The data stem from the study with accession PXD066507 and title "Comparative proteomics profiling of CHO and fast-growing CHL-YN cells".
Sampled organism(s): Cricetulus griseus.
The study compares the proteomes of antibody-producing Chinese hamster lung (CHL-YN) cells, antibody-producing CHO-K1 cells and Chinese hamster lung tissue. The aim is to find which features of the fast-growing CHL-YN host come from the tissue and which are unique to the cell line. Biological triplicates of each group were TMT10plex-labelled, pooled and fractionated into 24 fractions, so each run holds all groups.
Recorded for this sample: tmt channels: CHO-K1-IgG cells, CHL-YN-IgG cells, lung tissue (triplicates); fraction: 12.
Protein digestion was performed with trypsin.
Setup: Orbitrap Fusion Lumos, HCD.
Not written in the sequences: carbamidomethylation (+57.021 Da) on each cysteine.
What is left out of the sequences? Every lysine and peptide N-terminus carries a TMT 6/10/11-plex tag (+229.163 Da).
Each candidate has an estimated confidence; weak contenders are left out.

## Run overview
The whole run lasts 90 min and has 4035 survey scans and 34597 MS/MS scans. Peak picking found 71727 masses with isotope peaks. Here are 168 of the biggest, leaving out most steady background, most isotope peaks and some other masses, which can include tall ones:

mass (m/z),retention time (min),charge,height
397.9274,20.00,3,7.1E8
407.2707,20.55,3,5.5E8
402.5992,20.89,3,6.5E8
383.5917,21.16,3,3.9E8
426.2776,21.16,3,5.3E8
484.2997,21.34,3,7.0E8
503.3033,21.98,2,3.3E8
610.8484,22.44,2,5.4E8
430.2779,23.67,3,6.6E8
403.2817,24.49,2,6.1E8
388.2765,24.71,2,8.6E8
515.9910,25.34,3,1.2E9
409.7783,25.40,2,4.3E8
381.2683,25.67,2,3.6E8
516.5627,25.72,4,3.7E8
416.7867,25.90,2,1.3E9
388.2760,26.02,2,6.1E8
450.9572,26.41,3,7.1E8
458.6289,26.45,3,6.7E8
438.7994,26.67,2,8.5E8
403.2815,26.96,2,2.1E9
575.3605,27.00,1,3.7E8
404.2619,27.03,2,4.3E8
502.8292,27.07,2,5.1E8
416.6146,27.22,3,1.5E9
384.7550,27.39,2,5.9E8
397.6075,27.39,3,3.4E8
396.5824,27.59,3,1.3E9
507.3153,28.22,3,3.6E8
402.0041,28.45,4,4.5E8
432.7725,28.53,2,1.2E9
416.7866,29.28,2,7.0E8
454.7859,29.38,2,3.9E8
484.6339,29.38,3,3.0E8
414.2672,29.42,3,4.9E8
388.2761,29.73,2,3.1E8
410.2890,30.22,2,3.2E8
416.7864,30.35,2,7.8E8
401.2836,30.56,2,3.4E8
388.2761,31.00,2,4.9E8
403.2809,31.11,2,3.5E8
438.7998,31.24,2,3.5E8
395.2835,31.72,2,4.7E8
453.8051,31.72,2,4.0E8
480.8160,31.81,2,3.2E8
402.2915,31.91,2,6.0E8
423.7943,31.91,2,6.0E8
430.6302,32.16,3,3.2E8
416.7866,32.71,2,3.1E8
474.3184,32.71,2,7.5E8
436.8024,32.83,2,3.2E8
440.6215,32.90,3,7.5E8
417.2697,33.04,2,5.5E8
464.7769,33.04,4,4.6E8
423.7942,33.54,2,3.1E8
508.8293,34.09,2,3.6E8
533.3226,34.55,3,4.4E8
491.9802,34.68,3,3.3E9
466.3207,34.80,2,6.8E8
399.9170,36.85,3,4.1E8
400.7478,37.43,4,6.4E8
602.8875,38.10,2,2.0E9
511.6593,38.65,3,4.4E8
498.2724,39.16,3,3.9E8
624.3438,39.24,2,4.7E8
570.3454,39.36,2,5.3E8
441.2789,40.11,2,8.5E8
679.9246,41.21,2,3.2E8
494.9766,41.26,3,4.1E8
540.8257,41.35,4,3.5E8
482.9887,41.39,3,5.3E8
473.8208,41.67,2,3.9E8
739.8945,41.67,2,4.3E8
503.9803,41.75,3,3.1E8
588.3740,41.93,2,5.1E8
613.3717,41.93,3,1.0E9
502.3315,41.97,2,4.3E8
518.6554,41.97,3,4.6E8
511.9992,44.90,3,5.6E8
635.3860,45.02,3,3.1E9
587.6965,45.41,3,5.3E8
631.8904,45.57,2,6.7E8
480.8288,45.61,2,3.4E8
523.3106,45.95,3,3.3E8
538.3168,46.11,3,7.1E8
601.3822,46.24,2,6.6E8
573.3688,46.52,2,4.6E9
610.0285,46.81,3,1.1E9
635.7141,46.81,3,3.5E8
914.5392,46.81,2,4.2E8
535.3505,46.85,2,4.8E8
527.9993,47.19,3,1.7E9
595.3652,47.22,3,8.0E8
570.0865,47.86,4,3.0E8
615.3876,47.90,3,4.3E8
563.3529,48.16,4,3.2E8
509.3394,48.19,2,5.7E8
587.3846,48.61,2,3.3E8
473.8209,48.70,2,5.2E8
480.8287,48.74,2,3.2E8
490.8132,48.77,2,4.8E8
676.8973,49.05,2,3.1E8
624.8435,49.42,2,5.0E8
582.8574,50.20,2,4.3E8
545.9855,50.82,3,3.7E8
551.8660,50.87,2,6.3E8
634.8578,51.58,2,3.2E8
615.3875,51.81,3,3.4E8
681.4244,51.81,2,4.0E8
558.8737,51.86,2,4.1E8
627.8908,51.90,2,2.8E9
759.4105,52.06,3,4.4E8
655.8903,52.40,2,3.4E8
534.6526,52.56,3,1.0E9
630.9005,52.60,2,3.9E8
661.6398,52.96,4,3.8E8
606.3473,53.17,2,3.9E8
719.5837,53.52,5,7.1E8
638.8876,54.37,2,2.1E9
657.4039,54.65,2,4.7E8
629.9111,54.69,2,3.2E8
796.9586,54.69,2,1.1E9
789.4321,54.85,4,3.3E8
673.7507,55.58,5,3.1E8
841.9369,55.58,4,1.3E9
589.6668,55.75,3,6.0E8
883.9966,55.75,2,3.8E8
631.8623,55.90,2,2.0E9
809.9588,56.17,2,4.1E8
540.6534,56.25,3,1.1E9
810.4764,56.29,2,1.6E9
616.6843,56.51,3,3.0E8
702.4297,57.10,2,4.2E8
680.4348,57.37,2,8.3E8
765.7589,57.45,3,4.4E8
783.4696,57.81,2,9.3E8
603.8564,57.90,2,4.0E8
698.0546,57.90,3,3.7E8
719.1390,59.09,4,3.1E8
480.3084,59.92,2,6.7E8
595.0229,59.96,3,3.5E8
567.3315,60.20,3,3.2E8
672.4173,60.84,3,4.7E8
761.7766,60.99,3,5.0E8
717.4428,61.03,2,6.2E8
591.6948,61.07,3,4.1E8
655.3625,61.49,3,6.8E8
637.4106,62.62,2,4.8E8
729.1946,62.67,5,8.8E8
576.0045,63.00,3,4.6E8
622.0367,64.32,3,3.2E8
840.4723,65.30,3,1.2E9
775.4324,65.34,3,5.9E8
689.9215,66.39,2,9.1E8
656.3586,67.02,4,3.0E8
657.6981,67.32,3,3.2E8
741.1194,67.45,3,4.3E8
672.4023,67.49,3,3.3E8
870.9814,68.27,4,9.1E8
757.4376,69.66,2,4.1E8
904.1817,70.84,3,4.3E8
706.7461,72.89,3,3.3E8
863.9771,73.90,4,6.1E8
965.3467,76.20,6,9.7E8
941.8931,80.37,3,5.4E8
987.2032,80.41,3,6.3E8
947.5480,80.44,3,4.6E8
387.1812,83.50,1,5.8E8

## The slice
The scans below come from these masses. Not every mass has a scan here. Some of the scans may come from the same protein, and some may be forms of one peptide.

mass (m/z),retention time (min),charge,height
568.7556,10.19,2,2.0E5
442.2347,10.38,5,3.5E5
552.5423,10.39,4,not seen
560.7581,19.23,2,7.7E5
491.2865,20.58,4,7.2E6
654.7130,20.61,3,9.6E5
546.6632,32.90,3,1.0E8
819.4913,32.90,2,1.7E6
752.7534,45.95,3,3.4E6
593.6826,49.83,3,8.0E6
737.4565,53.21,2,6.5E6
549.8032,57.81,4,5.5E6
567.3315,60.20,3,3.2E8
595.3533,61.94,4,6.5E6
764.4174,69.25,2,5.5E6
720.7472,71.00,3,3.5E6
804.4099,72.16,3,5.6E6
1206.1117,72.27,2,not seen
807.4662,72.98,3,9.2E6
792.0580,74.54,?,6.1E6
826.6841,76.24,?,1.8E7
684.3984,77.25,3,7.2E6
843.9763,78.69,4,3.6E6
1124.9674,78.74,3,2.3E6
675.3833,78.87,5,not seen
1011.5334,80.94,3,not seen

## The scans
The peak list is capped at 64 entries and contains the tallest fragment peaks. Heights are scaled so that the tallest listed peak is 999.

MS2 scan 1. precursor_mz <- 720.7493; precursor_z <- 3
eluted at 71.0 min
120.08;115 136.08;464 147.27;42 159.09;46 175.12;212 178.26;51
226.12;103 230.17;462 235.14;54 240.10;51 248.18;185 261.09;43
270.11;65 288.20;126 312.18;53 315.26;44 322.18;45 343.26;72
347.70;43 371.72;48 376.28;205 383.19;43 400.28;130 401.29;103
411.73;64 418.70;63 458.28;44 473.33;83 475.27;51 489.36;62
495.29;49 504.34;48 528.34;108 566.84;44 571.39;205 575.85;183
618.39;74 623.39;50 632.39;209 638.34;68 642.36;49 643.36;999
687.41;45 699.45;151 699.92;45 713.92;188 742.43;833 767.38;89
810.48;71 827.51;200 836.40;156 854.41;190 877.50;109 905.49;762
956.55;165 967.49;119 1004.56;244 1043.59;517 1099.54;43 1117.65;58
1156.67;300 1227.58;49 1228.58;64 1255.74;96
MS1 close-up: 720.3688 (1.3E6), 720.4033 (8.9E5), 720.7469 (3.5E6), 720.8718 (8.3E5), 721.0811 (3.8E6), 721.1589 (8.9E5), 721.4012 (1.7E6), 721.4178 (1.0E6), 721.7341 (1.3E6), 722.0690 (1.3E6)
Fragment matches: y1 175.12, y2 288.20, y3 401.29, y5 571.39, y6 699.45, y7 827.51, y8 956.55, y9 1043.59, y10 1156.67, y11 1255.74, b2 400.28, b3 528.34, b4 643.36, b5 742.43, b6 905.49, b7 1004.56, b8 1117.65, y7-NH3 810.48, a6 877.50, immonium Y 136.08, whole tag 230.17
Candidates:
#1 GIQDVYVLSEQQGLLLR: 99%
From: Major vault protein (Mvp, A0A9J7JHQ7)

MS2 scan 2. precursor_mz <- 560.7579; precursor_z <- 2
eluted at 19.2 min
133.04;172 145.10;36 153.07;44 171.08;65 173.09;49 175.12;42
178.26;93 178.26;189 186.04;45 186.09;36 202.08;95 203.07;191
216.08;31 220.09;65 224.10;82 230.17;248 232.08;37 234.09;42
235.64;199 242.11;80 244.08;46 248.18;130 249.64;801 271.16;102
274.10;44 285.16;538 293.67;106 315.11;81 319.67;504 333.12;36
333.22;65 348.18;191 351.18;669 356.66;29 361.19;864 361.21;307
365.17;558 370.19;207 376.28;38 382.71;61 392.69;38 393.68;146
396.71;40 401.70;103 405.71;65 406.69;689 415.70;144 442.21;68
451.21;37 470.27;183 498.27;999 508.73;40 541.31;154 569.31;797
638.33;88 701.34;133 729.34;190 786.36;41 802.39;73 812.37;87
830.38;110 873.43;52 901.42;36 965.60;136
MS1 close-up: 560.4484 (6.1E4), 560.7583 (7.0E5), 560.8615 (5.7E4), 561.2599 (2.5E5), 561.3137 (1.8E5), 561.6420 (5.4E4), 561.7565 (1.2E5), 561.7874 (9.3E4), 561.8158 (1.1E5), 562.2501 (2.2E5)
Fragment matches: y2 220.09, b1 361.21, b2 498.27, b3 569.31, b4 729.34, b4(2+) 365.17, b5 830.38, b5(2+) 415.70, b6 901.42, b6(2+) 451.21, y2-H2O 202.08, y2-NH3 203.07, y3-NH3 274.10, b5-H2O 812.37, b5-H2O(2+) 406.69, b6-H2O(2+) 442.21, a1 333.22, a2 470.27, a3 541.31, a4 701.34, a5 802.39, a6 873.43, internal-TA-CO 145.10, internal-TA 173.09, internal-AN 186.09, internal-AC 232.08, internal-ACT-H2O 315.11, internal-ACT 333.12, immonium C(cam) 133.04, whole tag 230.17
Candidates:
#1 MHACTANS: 98%
From: NEK6-subfamily protein kinase (Nek7, A0A9J7G443)

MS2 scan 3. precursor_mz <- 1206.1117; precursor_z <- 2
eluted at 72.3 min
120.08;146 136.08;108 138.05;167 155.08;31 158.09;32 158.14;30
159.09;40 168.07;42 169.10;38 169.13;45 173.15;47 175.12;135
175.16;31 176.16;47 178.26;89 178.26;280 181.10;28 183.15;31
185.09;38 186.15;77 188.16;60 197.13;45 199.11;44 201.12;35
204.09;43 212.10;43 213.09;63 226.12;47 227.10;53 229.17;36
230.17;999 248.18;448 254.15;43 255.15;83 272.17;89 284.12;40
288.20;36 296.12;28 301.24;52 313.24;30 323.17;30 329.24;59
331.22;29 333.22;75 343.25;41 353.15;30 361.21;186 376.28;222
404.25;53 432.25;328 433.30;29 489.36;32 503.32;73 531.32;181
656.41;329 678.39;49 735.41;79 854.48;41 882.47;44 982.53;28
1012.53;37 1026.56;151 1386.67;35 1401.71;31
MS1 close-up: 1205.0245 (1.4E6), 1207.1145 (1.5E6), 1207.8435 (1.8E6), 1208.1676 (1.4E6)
Fragment matches: y1 175.12, y2 272.17, y6 656.41, y10 1026.56, b1 361.21, b2 432.25, b3 531.32, b4 678.39, b5 735.41, b6 882.47, y1-NH3 158.09, y2-NH3 255.15, a1 333.22, a2 404.25, a3 503.32, a6 854.48, immonium F 120.08, whole tag 230.17
Candidates:
#1 MAVFGFETSADTGPDGTLLPR: 99%
From: Major vault protein (Mvp, A0A9J7JHQ7)

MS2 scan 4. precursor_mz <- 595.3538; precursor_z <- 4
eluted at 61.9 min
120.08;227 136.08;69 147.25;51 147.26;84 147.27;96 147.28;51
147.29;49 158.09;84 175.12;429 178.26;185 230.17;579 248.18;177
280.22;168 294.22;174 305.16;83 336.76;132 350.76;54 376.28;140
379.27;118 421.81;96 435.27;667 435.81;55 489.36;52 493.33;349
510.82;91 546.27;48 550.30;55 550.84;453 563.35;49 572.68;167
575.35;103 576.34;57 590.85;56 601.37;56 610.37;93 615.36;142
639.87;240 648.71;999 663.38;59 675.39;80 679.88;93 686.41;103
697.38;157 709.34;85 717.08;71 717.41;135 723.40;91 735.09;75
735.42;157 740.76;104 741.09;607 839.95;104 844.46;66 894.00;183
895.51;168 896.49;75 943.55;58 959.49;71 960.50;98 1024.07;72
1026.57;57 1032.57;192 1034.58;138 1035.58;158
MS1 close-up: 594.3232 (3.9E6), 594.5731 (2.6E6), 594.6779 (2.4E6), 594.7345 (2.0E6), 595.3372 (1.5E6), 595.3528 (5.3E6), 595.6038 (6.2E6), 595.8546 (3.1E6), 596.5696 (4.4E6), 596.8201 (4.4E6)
Fragment matches: y1 175.12, y3 435.27, y4 550.30, y5 663.38, y6(2+) 510.82, y7(2+) 575.35, y8(2+) 639.87, y9(2+) 697.38, y12(2+) 839.95, y13(2+) 896.49, b1(2+) 294.22, b2(2+) 350.76, b3(2+) 379.27, b4(2+) 435.81, b5(2+) 493.33, b6(2+) 550.84, b7(2+) 615.36, b8(2+) 679.88, b9(3+) 572.68, b10(3+) 610.37, b11(3+) 648.71, b12(3+) 686.41, y1-NH3 158.09, y2-NH3 305.16, precursor-H2O(4+) 590.85, immonium F 120.08, whole tag 230.17
Candidates:
#1 KIGLDDEEKLDLFR: 99%
From: Unconventional myosin-VI (Myo6, A0A8C2N3K5)

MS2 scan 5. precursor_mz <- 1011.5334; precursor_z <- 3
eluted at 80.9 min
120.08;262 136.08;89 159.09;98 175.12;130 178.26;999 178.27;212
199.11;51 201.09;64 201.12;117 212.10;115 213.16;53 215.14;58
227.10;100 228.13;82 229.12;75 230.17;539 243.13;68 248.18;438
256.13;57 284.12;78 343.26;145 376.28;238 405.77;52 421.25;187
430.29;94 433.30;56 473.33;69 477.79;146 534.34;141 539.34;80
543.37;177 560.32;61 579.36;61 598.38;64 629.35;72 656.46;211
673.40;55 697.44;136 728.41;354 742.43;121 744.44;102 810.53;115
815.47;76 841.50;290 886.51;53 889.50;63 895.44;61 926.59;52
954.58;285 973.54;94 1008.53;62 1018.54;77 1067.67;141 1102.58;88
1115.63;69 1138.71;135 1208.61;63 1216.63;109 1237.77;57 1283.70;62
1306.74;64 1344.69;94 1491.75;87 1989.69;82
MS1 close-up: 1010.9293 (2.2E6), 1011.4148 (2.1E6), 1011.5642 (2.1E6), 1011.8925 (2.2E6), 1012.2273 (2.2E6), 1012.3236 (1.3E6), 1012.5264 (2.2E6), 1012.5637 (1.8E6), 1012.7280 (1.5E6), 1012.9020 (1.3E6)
Fragment matches: y1 175.12, y8 895.44, y9 1008.53, y11 1208.61, b1 343.26, b4 598.38, b5 697.44, b6 810.53, b10 1283.70, immonium F 120.08, whole tag 230.17
Candidates:
#1 IPGTVLSQEEVEAELAELAMSFLGNR: 90%
From: Protein phosphatase 1F (Ppm1f, G3HFY1)

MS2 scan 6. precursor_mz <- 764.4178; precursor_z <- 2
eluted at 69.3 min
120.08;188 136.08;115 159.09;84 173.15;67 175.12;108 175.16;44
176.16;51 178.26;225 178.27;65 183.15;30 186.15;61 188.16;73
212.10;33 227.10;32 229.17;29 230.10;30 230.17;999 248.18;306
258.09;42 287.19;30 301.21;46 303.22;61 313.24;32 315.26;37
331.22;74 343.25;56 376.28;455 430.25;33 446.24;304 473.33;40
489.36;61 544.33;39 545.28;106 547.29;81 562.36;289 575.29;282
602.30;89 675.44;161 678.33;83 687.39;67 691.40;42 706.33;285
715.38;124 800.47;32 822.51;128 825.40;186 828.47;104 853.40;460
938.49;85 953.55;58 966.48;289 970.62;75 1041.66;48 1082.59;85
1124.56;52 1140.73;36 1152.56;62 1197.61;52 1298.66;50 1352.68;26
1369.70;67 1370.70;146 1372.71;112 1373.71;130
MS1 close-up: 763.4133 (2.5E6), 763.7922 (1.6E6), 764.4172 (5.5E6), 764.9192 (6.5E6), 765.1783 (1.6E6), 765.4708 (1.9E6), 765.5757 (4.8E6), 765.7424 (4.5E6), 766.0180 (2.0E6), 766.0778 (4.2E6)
Fragment matches: y1 376.28, y2 562.36, y3 675.44, y4 822.51, y5 953.55, y6 1082.59, y7 1197.61, b1 331.22, b2 446.24, b3 575.29, b4 706.33, b5 853.40, b6 966.48, b7 1152.56, a1 303.22, a3 547.29, a4 678.33, a5 825.40, a6 938.49, a7 1124.56, immonium F 120.08, immonium W 159.09, whole tag 230.17
Candidates:
#1 TDEMFLWK: 99%
From: Protein phosphatase 1F (Ppm1f, G3HFY1)

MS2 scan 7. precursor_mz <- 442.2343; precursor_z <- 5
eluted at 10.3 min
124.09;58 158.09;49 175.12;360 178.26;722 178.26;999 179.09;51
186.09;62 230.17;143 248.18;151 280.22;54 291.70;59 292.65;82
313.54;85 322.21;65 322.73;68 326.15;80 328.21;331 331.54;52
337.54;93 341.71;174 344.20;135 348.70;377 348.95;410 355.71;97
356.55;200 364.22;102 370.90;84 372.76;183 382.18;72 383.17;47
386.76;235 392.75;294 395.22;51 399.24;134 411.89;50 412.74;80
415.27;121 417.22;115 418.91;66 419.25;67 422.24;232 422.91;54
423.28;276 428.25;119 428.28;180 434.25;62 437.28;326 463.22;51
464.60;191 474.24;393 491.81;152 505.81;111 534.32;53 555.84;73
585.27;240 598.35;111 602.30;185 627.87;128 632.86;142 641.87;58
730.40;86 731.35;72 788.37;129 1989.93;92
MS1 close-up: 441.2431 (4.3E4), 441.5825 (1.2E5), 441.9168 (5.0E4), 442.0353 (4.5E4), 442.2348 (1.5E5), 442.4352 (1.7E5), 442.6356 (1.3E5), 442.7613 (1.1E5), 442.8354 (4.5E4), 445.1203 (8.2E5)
Fragment matches: y1 175.12, y4 417.22, y5 474.24, y6 602.30, y7 731.35, y8 788.37, y9(2+) 463.22, b2(2+) 322.73, b3(2+) 386.76, b4(2+) 437.28, b5(2+) 505.81, b5(3+) 337.54, b6(2+) 534.32, b6(3+) 356.55, b8(2+) 598.35, b8(3+) 399.24, b9(2+) 641.87, b9(3+) 428.25, y1-NH3 158.09, y6-NH3 585.27, b4-H2O(2+) 428.28, b9-H2O(2+) 632.86, b11-NH3(2+) 730.40, internal-GAG 186.09, whole tag 230.17
Candidates:
#1 KGQTHGAGSHGEQGGGQR: 99%
From: N-terminal amino-acid N(alpha)-acetyltransferase NatA (Naa10, A0A9J7GKM3)

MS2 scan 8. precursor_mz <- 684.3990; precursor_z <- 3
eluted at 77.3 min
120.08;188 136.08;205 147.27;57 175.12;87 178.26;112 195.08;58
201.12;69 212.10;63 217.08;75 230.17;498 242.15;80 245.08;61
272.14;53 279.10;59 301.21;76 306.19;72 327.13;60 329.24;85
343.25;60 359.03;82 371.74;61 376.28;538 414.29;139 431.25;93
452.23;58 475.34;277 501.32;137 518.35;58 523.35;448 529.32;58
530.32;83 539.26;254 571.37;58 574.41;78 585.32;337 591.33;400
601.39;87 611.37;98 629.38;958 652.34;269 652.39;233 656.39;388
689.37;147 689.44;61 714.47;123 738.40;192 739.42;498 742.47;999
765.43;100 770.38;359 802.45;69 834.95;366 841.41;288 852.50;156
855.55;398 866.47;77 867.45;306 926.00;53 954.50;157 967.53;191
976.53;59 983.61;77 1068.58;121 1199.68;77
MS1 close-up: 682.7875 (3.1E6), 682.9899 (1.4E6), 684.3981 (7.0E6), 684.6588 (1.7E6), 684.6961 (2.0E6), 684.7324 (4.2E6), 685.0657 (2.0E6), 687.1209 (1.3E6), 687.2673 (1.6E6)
Fragment matches: y1 376.28, y2 523.35, y3 652.39, y4 739.42, y5 852.50, y6 967.53, y7 1068.58, b1 301.21, b2 414.29, b3 501.32, b4 629.38, b5 742.47, b6 855.55, b7 983.61, b9 1199.68, b4-H2O 611.37, a4 601.39, a5 714.47, internal-IS 201.12, internal-TD 217.08, internal-QL 242.15, immonium F 120.08, whole tag 230.17
Candidates:
#1 AISQLLQTDLSEFK: 99%
From: Protein phosphatase 1F (Ppm1f, G3HFY1)
Probable co-eluting peptide: VFDFELSKEDVTTLLSYNR/4 at m/z 684.37, with y1 175.12, y3 452.23, y4 539.26, b3 591.33, y5 652.34, b4 738.40, y6 765.43, y7 866.47, b5 867.45

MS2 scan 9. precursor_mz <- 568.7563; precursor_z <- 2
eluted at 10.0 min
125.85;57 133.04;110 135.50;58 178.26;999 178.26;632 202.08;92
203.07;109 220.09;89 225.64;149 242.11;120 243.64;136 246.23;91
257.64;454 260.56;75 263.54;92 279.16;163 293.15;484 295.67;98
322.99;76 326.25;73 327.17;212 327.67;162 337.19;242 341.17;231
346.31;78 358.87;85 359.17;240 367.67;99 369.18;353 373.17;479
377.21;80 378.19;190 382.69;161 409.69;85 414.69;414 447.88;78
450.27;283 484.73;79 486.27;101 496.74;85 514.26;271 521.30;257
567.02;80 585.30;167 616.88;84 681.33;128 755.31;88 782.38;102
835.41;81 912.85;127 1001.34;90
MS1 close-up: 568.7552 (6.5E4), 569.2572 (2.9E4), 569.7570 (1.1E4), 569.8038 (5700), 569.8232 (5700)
Against scan 2, this peptide measures about 16.00 Da heavier. Shared peaks include that scan's y2. Moved by the same mass, divided by the ion's charge: that scan's b1 to 377.21, b2 to 514.26, b3 to 585.30, b4(2+) to 373.17.
Fragment matches: y2 220.09, b1 377.21, b2 514.26, b3 585.30, b4(2+) 373.17, y2-H2O 202.08, y2-NH3 203.07, b2-CH4SO 450.27, b3-CH4SO 521.30, b4-CH4SO 681.33, b5-CH4SO 782.38, b5-H2O(2+) 414.69, a2 486.27, immonium C(cam) 133.04
Candidates:
#1 M[Oxidation]HACTANS: 99%
From: NEK6-subfamily protein kinase (Nek7, A0A9J7G443)

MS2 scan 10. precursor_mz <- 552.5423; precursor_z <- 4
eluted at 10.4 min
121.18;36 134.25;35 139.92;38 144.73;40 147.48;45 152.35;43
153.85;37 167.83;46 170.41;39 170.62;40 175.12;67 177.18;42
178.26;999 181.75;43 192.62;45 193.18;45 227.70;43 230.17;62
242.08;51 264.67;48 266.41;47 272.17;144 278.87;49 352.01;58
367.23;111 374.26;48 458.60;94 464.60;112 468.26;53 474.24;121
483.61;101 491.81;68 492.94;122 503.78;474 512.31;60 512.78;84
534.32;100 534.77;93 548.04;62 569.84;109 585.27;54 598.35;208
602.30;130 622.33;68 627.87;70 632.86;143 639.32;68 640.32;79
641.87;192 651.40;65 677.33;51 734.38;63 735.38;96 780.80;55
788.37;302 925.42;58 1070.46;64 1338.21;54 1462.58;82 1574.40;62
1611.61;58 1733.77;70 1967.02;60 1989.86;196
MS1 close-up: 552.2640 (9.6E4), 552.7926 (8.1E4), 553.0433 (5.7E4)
The same neutral mass as scan 7, in a different charge state and at about the same time. The peaks in common include that scan's b6(2+), b8(2+), b9(2+), y1, y5, y6 and y8.
Fragment matches: y1 175.12, y5 474.24, y6 602.30, y8 788.37, y9 925.42, b6(2+) 534.32, b7(2+) 569.84, b8(2+) 598.35, b9(2+) 641.87, b11(3+) 492.94, y6-NH3 585.27, b9-H2O(2+) 632.86, precursor-H2O(4+) 548.04, whole tag 230.17
Candidates:
#1 KGQTHGAGSHGEQGGGQR: 99%
From: N-terminal amino-acid N(alpha)-acetyltransferase NatA (Naa10, A0A9J7GKM3)

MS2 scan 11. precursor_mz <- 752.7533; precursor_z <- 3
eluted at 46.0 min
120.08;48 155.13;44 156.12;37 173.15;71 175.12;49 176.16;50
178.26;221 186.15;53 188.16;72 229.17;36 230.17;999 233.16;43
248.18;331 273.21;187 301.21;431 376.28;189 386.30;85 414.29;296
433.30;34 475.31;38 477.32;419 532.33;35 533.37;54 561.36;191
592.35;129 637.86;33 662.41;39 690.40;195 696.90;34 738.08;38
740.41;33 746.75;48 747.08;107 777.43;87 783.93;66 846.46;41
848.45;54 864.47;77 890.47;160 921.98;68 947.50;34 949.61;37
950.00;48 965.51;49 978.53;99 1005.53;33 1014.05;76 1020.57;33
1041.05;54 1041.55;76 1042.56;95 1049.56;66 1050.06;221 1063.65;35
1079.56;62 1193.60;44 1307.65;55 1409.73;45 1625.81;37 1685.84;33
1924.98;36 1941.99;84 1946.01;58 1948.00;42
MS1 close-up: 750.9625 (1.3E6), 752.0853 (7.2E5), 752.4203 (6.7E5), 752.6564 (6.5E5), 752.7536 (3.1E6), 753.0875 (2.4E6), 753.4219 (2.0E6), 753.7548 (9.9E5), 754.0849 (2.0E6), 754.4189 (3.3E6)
Fragment matches: y1 376.28, y2 477.32, y3 592.35, y4 949.61, y4(2+) 475.31, y5 1063.65, y5(2+) 532.33, y8(2+) 696.90, y9(2+) 740.41, y10(2+) 783.93, y11(2+) 848.45, y12(2+) 921.98, y13(2+) 978.53, b1 301.21, b2 414.29, b3 561.36, b4 690.40, b5 777.43, b6 864.47, b7 965.51, b8 1079.56, b9 1193.60, b10 1307.65, b12(2+) 890.47, y7-NH3(2+) 637.86, b6-H2O 846.46, b7-H2O 947.50, a1 273.21, a2 386.30, a3 533.37, a4 662.41, precursor-H2O(3+) 746.75, precursor-NH3(3+) 747.08, immonium F 120.08, whole tag 230.17
Candidates:
#1 ALFESSTNNNKDTK: 99%
From: Unconventional myosin-VI (Myo6, A0A8C2N3K5)

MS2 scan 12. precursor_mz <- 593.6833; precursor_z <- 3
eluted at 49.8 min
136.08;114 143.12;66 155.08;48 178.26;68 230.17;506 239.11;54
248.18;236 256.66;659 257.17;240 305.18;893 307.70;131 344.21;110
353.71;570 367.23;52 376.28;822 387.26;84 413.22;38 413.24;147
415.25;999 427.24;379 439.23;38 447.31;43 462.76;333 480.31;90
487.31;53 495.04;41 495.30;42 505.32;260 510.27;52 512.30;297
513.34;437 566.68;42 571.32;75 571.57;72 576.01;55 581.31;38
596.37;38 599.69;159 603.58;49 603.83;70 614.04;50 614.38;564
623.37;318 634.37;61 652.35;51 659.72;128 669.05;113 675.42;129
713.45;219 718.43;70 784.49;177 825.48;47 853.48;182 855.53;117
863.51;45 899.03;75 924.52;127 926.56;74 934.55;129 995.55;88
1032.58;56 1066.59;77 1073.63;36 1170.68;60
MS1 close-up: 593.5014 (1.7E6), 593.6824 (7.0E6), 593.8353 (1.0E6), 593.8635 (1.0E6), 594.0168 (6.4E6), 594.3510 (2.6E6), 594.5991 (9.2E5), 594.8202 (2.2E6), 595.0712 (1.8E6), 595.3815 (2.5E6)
Fragment matches: y1 376.28, y2 513.34, y2(2+) 257.17, y3 614.38, y3(2+) 307.70, y4 713.45, y5 784.49, y6 855.53, y7 926.56, y8 1073.63, y9 1170.68, y10(2+) 634.37, b1 344.21, b2 415.25, b3 512.30, b6 853.48, b7 924.52, b8 995.55, b9 1066.59, y3-H2O 596.37, a2 387.26, a6 825.48, internal-TH 239.11, internal-PPFA 413.22, internal-PPPF 439.23, internal-PPPFA 510.27, internal-PPPFAA 581.31, whole tag 230.17
Candidates:
#1 NAPPPFAAAVTHK: 99%
From: Protein phosphatase 1F (Ppm1f, G3HFY1)

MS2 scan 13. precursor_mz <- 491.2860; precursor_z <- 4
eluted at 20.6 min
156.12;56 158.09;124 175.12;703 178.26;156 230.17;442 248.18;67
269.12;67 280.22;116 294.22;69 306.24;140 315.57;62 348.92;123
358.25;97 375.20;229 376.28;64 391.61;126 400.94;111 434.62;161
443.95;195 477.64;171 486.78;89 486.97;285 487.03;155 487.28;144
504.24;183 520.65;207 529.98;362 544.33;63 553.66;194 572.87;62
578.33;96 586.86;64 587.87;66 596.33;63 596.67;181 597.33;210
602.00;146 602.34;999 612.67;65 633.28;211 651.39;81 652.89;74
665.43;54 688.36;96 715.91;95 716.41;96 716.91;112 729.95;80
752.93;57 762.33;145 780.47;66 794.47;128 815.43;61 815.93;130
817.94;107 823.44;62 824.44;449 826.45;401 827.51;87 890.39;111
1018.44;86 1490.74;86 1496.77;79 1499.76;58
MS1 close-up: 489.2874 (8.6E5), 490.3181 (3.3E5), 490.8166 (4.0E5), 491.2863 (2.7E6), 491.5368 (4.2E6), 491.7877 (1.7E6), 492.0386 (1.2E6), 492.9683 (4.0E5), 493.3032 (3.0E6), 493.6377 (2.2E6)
Fragment matches: y1 175.12, y3 375.20, y4 504.24, y5 633.28, y6 762.33, y7 890.39, y8 1018.44, y9(2+) 688.36, b1(2+) 294.22, b2(3+) 315.57, b3(3+) 358.25, b4(3+) 400.94, b5(2+) 665.43, b5(3+) 443.95, b6(2+) 729.95, b6(3+) 486.97, b7(2+) 794.47, b7(3+) 529.98, b8(3+) 553.66, y1-NH3 158.09, precursor-H2O(4+) 486.78, precursor-NH3(4+) 487.03, whole tag 230.17, precursor-NH3(4+)+i 487.28
Candidates:
#1 KKQQEEEAER: 99%
From: Unconventional myosin-VI (Myo6, A0A8C2N3K5)

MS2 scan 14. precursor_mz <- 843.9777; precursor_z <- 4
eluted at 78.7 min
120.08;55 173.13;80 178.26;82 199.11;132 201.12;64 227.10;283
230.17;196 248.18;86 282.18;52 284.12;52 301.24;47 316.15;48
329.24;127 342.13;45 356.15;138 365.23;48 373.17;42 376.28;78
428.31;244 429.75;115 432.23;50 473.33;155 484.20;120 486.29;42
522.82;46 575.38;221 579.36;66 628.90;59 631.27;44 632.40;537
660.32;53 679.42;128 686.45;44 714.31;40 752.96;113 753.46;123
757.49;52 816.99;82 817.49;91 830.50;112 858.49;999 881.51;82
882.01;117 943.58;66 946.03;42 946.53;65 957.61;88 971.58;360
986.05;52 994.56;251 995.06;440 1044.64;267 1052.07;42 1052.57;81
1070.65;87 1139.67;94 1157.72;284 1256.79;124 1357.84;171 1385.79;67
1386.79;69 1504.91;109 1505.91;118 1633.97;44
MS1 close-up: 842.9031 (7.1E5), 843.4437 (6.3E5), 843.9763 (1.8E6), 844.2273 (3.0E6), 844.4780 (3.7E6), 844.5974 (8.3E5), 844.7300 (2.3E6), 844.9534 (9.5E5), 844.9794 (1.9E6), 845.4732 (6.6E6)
Fragment matches: y1 376.28, y2 473.33, y4 686.45, y5 757.49, y6(3+) 282.18, y7 957.61, y8 1044.64, y8(2+) 522.82, y9 1157.72, y9(2+) 579.36, y10 1256.79, y10(2+) 628.90, y11 1357.84, y11(2+) 679.42, y12 1504.91, y12(2+) 752.96, y13(2+) 816.99, y14(2+) 881.51, y15(2+) 946.03, y16(2+) 994.56, y17(2+) 1052.07, b1 329.24, b2 428.31, b3 575.38, b4 632.40, b6 858.49, b7 971.58, b8 1070.65, b11 1385.79, y16-NH3(2+) 986.05, b9-H2O 1139.67, a1 301.24, a6 830.50, a7 943.58, internal-SL-CO 173.13, internal-PE-CO 199.11, internal-SL 201.12, internal-PE 227.10, internal-GPE 284.12, internal-SLD 316.15, internal-DPE 342.13, internal-PEE 356.15, internal-PEEQ 484.20, internal-PEEQF 631.27, immonium F 120.08, whole tag 230.17, y12(2+)+i 753.46, y13(2+)+i 817.49, y14(2+)+i 882.01, y15(2+)+i 946.53, y16(2+)+i 995.06, y17(2+)+i 1052.57, b11+i 1386.79, y12+i 1505.91
Candidates:
#1 VVFGPELVSLDPEEQFTVLSLSAGRPK: 99%
From: Major vault protein (Mvp, A0A9J7JHQ7)

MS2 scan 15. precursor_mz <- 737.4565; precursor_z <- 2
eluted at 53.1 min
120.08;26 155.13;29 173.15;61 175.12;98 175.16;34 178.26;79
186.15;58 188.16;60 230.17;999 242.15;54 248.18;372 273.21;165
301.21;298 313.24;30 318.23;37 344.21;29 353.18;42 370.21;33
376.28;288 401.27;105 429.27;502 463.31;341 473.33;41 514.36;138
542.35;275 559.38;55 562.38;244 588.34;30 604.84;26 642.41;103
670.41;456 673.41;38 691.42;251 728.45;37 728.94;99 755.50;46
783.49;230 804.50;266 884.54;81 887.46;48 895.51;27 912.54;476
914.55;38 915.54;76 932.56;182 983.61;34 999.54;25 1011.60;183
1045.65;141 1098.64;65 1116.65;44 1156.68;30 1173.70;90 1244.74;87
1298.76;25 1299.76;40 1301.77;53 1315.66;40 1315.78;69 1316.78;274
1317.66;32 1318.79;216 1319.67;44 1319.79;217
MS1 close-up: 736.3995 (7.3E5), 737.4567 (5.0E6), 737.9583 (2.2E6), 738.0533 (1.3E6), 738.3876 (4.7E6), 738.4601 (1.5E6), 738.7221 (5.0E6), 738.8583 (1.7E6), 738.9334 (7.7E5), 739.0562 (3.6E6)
Fragment matches: y1 376.28, y2 463.31, y3 562.38, y4 691.42, y5 804.50, y6 932.56, y7 1045.65, y8 1173.70, b1 301.21, b2 429.27, b3 542.35, b4 670.41, b5 783.49, b6 912.54, b7 1011.60, b8 1098.64, y4-H2O 673.41, y6-H2O 914.55, y6-NH3 915.54, y8-NH3 1156.68, b6-NH3 895.51, a1 273.21, a2 401.27, a3 514.36, a4 642.41, a5 755.50, a6 884.54, a7 983.61, precursor-H2O(2+) 728.45, precursor-NH3(2+) 728.94, internal-QL 242.15, internal-QLQ 370.21, whole tag 230.17
Candidates:
#1 AQLQLEVSK: 99%
From: Major vault protein (Mvp, A0A9J7JHQ7)

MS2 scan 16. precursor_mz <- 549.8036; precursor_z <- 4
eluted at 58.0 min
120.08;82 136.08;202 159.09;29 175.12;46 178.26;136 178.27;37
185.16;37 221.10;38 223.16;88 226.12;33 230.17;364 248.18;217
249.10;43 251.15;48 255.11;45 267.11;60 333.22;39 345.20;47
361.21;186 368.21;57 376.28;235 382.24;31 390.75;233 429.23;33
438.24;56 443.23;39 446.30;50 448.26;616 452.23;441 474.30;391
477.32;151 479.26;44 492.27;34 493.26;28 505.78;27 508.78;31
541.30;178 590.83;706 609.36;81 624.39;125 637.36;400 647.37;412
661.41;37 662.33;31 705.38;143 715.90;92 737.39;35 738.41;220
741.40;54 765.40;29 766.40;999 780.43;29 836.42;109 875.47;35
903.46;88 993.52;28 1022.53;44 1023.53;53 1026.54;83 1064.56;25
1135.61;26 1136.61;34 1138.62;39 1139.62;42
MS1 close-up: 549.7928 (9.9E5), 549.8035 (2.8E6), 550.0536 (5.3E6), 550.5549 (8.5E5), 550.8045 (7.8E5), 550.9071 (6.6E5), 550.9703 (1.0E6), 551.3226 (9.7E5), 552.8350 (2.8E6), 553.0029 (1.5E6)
Fragment matches: y1 376.28, y2 477.32, y3 624.39, y4(2+) 390.75, y5(2+) 448.26, y6(2+) 505.78, y7(2+) 541.30, y8(2+) 590.83, y9(2+) 647.37, y10(2+) 715.90, y11(2+) 780.43, b1 361.21, b2 474.30, b3 637.36, b4 766.40, b5 903.46, b5(2+) 452.23, b6(2+) 508.78, y4-NH3(2+) 382.24, y6-NH3 993.52, y7-NH3 1064.56, b5-H2O(2+) 443.23, a1 333.22, a2 446.30, a3 609.36, a4 738.41, a5 875.47, internal-HI-CO 223.16, internal-EH-H2O 249.10, internal-HI 251.15, internal-EH 267.11, internal-EHIV 479.26, immonium F 120.08, immonium Y 136.08, whole tag 230.17
Candidates:
#1 MLYEHIVADDRFTK: 99%
From: Terpene cyclase/mutase family member (Lss, G3H8Y0)

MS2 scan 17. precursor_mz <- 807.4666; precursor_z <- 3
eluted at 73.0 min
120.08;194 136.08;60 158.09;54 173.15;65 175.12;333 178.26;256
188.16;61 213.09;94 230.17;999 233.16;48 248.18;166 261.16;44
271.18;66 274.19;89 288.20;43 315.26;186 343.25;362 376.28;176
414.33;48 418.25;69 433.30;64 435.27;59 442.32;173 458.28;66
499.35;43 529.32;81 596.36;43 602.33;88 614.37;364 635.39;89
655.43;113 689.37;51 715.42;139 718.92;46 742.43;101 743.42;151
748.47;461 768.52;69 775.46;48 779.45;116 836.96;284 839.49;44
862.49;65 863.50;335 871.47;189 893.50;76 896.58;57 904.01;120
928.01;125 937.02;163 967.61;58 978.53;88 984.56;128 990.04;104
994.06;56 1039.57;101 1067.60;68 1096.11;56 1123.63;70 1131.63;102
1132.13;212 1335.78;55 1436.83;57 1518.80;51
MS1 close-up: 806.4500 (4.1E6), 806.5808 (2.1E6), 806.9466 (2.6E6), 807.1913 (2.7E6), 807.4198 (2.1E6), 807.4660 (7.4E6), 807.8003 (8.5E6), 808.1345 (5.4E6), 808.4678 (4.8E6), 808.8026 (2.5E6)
Fragment matches: y1 175.12, y2 288.20, y3 435.27, y5 635.39, y6 748.47, y7 863.50, y8 978.53, y9 1335.78, y10 1436.83, y10(2+) 718.92, y11(2+) 775.46, y12(2+) 839.49, y13(2+) 904.01, y15(2+) 990.04, y16(2+) 1039.57, b1 343.25, b2 442.32, b3 499.35, b4 614.37, b5 743.42, b6 871.47, b7 984.56, b10(2+) 779.45, b11(2+) 836.96, b12(2+) 893.50, b13(2+) 937.02, b16(2+) 1123.63, y1-NH3 158.09, y2-NH3 271.18, y3-NH3 418.25, b4-H2O 596.36, b8-H2O 1067.60, b13-H2O(2+) 928.01, a1 315.26, a2 414.33, a5 715.42, internal-IF-CO 233.16, internal-IF 261.16, internal-TKDD 689.37, immonium F 120.08, whole tag 230.17
Candidates:
#1 LVGDEQLTKDDISIFLR: 99%
From: Ataxin-10 (Atxn10, A0A9J7F631)

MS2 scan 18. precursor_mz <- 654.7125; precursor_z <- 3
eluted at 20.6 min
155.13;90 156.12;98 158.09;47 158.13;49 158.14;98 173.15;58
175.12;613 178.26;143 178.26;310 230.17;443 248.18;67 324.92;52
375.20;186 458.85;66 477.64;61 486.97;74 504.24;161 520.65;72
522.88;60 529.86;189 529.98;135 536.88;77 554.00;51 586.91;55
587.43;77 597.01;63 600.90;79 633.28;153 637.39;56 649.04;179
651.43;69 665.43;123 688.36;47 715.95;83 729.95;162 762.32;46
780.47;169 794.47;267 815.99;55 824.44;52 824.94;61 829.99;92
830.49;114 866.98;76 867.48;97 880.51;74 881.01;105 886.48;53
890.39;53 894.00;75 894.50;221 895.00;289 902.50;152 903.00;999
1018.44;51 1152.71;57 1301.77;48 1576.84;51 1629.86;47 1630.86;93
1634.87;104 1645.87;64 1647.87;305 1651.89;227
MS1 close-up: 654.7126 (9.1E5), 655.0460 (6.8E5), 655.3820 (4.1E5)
The same neutral mass as scan 13, at another charge and at about the same time. The peaks in common include that scan's y1, y3, y4, y5, y6, y7, y8 and y9(2+).
Fragment matches: y1 175.12, y3 375.20, y4 504.24, y5 633.28, y6 762.32, y7 890.39, y8 1018.44, y9(2+) 688.36, b1 587.43, b3(2+) 536.88, b4(2+) 600.90, b5(2+) 665.43, b6(2+) 729.95, b7(2+) 794.47, b8(2+) 829.99, y1-NH3 158.09, precursor-NH3(3+) 649.04, whole tag 230.17, b8(2+)+i 830.49
Candidates:
#1 KKQQEEEAER: 99%
From: Unconventional myosin-VI (Myo6, A0A8C2N3K5)

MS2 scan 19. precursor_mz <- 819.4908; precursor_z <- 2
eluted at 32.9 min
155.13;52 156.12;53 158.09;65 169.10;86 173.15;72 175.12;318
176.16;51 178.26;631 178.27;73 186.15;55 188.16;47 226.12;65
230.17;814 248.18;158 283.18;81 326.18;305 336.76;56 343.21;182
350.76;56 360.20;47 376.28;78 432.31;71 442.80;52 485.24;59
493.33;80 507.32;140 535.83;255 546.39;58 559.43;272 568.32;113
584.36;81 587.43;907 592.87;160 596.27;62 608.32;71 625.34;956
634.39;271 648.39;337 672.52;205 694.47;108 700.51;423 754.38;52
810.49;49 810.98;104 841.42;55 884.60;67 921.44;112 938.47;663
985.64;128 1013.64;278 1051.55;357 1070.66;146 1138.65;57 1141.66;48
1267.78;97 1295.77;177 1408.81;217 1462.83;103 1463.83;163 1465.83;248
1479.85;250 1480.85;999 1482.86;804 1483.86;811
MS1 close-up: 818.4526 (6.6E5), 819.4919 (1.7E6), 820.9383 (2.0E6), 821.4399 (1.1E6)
Fragment matches: y1 175.12, y3 343.21, y5 568.32, y6 625.34, y7 754.38, y8 841.42, y9 938.47, y10 1051.55, b1 587.43, b2 700.51, b4 884.60, b5 1013.64, b5(2+) 507.32, b6 1070.66, b6(2+) 535.83, b7(2+) 584.36, b8 1295.77, b8(2+) 648.39, y1-NH3 158.09, y3-NH3 326.18, y6-NH3 608.32, y9-NH3 921.44, a1 559.43, a2 672.52, a5 985.64, a8 1267.78, precursor-H2O(2+) 810.49, precursor-NH3(2+) 810.98, internal-PA 169.10, internal-PQ 226.12, internal-PSEGPQ 596.27, whole tag 230.17
Candidates:
#1 KLPSEGPQPAR: 99%
From: Flavin reductase (NADPH) (Blvrb, A0A9J7JXS9)

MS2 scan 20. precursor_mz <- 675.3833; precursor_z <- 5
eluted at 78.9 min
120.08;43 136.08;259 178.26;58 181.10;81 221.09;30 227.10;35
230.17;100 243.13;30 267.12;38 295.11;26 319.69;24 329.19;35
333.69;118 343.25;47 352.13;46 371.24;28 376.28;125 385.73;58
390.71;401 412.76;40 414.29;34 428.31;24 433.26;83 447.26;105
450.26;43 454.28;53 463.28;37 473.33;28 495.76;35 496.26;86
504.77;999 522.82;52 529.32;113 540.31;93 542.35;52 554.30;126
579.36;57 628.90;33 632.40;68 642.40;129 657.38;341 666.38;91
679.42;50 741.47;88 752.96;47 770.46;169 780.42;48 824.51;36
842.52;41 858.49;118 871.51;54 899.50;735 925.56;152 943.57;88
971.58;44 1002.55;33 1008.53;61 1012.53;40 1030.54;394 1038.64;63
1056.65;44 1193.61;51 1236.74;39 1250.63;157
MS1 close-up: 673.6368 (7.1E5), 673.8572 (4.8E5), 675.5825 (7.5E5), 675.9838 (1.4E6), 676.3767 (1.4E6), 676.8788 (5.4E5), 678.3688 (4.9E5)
Same neutral mass as scan 14, in a different charge state and at about the same time. The peaks in common include that scan's b7, y1, y2, y8(2+), y9(2+), y10(2+), y11(2+) and y12(2+).
Fragment matches: y1 376.28, y2 473.33, y8(2+) 522.82, y9(2+) 579.36, y10(2+) 628.90, y11(2+) 679.42, y12(2+) 752.96, b2 428.31, b4 632.40, b6 858.49, b7 971.58, immonium F 120.08, whole tag 230.17
Candidates:
#1 VVFGPELVSLDPEEQFTVLSLSAGRPK: 90%
From: Major vault protein (Mvp, A0A9J7JHQ7)

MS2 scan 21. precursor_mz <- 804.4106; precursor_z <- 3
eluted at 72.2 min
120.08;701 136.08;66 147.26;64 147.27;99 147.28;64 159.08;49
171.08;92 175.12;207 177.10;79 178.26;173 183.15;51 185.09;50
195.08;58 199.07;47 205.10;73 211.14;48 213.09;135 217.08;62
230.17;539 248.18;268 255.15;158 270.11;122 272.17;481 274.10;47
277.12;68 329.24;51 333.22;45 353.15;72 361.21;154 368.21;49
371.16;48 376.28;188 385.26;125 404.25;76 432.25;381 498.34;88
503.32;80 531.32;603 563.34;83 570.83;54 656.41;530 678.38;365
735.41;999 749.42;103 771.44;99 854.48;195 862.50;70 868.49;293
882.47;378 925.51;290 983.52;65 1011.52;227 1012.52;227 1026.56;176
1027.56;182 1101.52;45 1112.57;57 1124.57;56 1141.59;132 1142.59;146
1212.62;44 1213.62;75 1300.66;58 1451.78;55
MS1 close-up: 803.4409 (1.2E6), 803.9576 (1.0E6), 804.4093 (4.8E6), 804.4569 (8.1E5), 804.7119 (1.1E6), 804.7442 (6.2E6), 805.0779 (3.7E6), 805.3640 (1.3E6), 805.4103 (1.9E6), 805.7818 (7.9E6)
The same neutral mass as scan 3, in a different charge state and at about the same time. Recurring here: scan 3's b3, b4, b5, b6, y1, y2, y6 and y10.
Fragment matches: y1 175.12, y2 272.17, y3 385.26, y4 498.34, y6 656.41, y7 771.44, y8 868.49, y9 925.51, y10 1026.56, y11 1141.59, y12 1212.62, b1 361.21, b2 432.25, b3 531.32, b4 678.38, b5 735.41, b6 882.47, b7 1011.52, b8 1112.57, y2-NH3 255.15, a1 333.22, a2 404.25, a3 503.32, a6 854.48, a7 983.52, internal-SA 159.08, internal-FG-CO 177.10, internal-LP-CO 183.15, internal-PD-CO 185.09, internal-DT-H2O 199.07, internal-FG 205.10, internal-LP 211.14, internal-PD 213.09, internal-DT 217.08, internal-GPD 270.11, internal-SAD 274.10, internal-FE 277.12, internal-DTGP 371.16, immonium F 120.08, whole tag 230.17, b7+i 1012.52, y10+i 1027.56, y11+i 1142.59
Candidates:
#1 MAVFGFETSADTGPDGTLLPR: 99%
From: Major vault protein (Mvp, A0A9J7JHQ7)

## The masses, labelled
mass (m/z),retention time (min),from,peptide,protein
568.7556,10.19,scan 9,M[Oxidation]HACTANS,Nek7
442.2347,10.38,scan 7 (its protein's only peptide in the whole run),KGQTHGAGSHGEQGGGQR,Naa10 (rests on one peptide)
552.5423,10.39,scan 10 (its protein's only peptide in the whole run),KGQTHGAGSHGEQGGGQR,Naa10 (rests on one peptide)
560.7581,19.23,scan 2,MHACTANS,Nek7
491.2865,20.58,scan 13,KKQQEEEAER,Myo6
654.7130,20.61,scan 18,KKQQEEEAER,Myo6
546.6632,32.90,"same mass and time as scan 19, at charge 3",KLPSEGPQPAR,Blvrb
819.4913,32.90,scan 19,KLPSEGPQPAR,Blvrb
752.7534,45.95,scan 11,ALFESSTNNNKDTK,Myo6
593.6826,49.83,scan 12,NAPPPFAAAVTHK,Ppm1f
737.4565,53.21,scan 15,AQLQLEVSK,Mvp
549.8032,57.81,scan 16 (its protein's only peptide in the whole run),MLYEHIVADDRFTK,Lss (rests on one peptide)
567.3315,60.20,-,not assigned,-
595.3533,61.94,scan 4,KIGLDDEEKLDLFR,Myo6
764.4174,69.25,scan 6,TDEMFLWK,Ppm1f
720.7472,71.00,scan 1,GIQDVYVLSEQQGLLLR,Mvp
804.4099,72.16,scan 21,MAVFGFETSADTGPDGTLLPR,Mvp
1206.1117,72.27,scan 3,MAVFGFETSADTGPDGTLLPR,Mvp
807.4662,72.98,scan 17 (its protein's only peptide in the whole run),LVGDEQLTKDDISIFLR,Atxn10 (rests on one peptide)
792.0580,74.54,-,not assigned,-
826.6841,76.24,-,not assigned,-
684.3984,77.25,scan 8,AISQLLQTDLSEFK,Ppm1f
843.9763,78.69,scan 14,VVFGPELVSLDPEEQFTVLSLSAGRPK,Mvp
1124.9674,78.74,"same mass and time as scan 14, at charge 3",VVFGPELVSLDPEEQFTVLSLSAGRPK,Mvp
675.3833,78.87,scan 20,VVFGPELVSLDPEEQFTVLSLSAGRPK,Mvp
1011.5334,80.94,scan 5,IPGTVLSQEEVEAELAELAMSFLGNR,Ppm1f

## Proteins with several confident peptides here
- Scans 1, 3, 14, 15, 20 and 21: 4 peptides of Major vault protein (Mvp, A0A9J7JHQ7). These scans cover residues 319-335, 480-506, 601-621 and 775-783 of its 902 residues.
- Scans 4, 11, 13 and 18: 3 peptides of Unconventional myosin-VI (Myo6, A0A8C2N3K5). These scans cover residues 326-339, 619-632 and 916-925 of its 1280 residues.
- Scans 5, 6, 8 and 12: 4 peptides of Protein phosphatase 1F (Ppm1f, G3HFY1). These scans cover residues 43-95 and 232-239 of its 448 residues.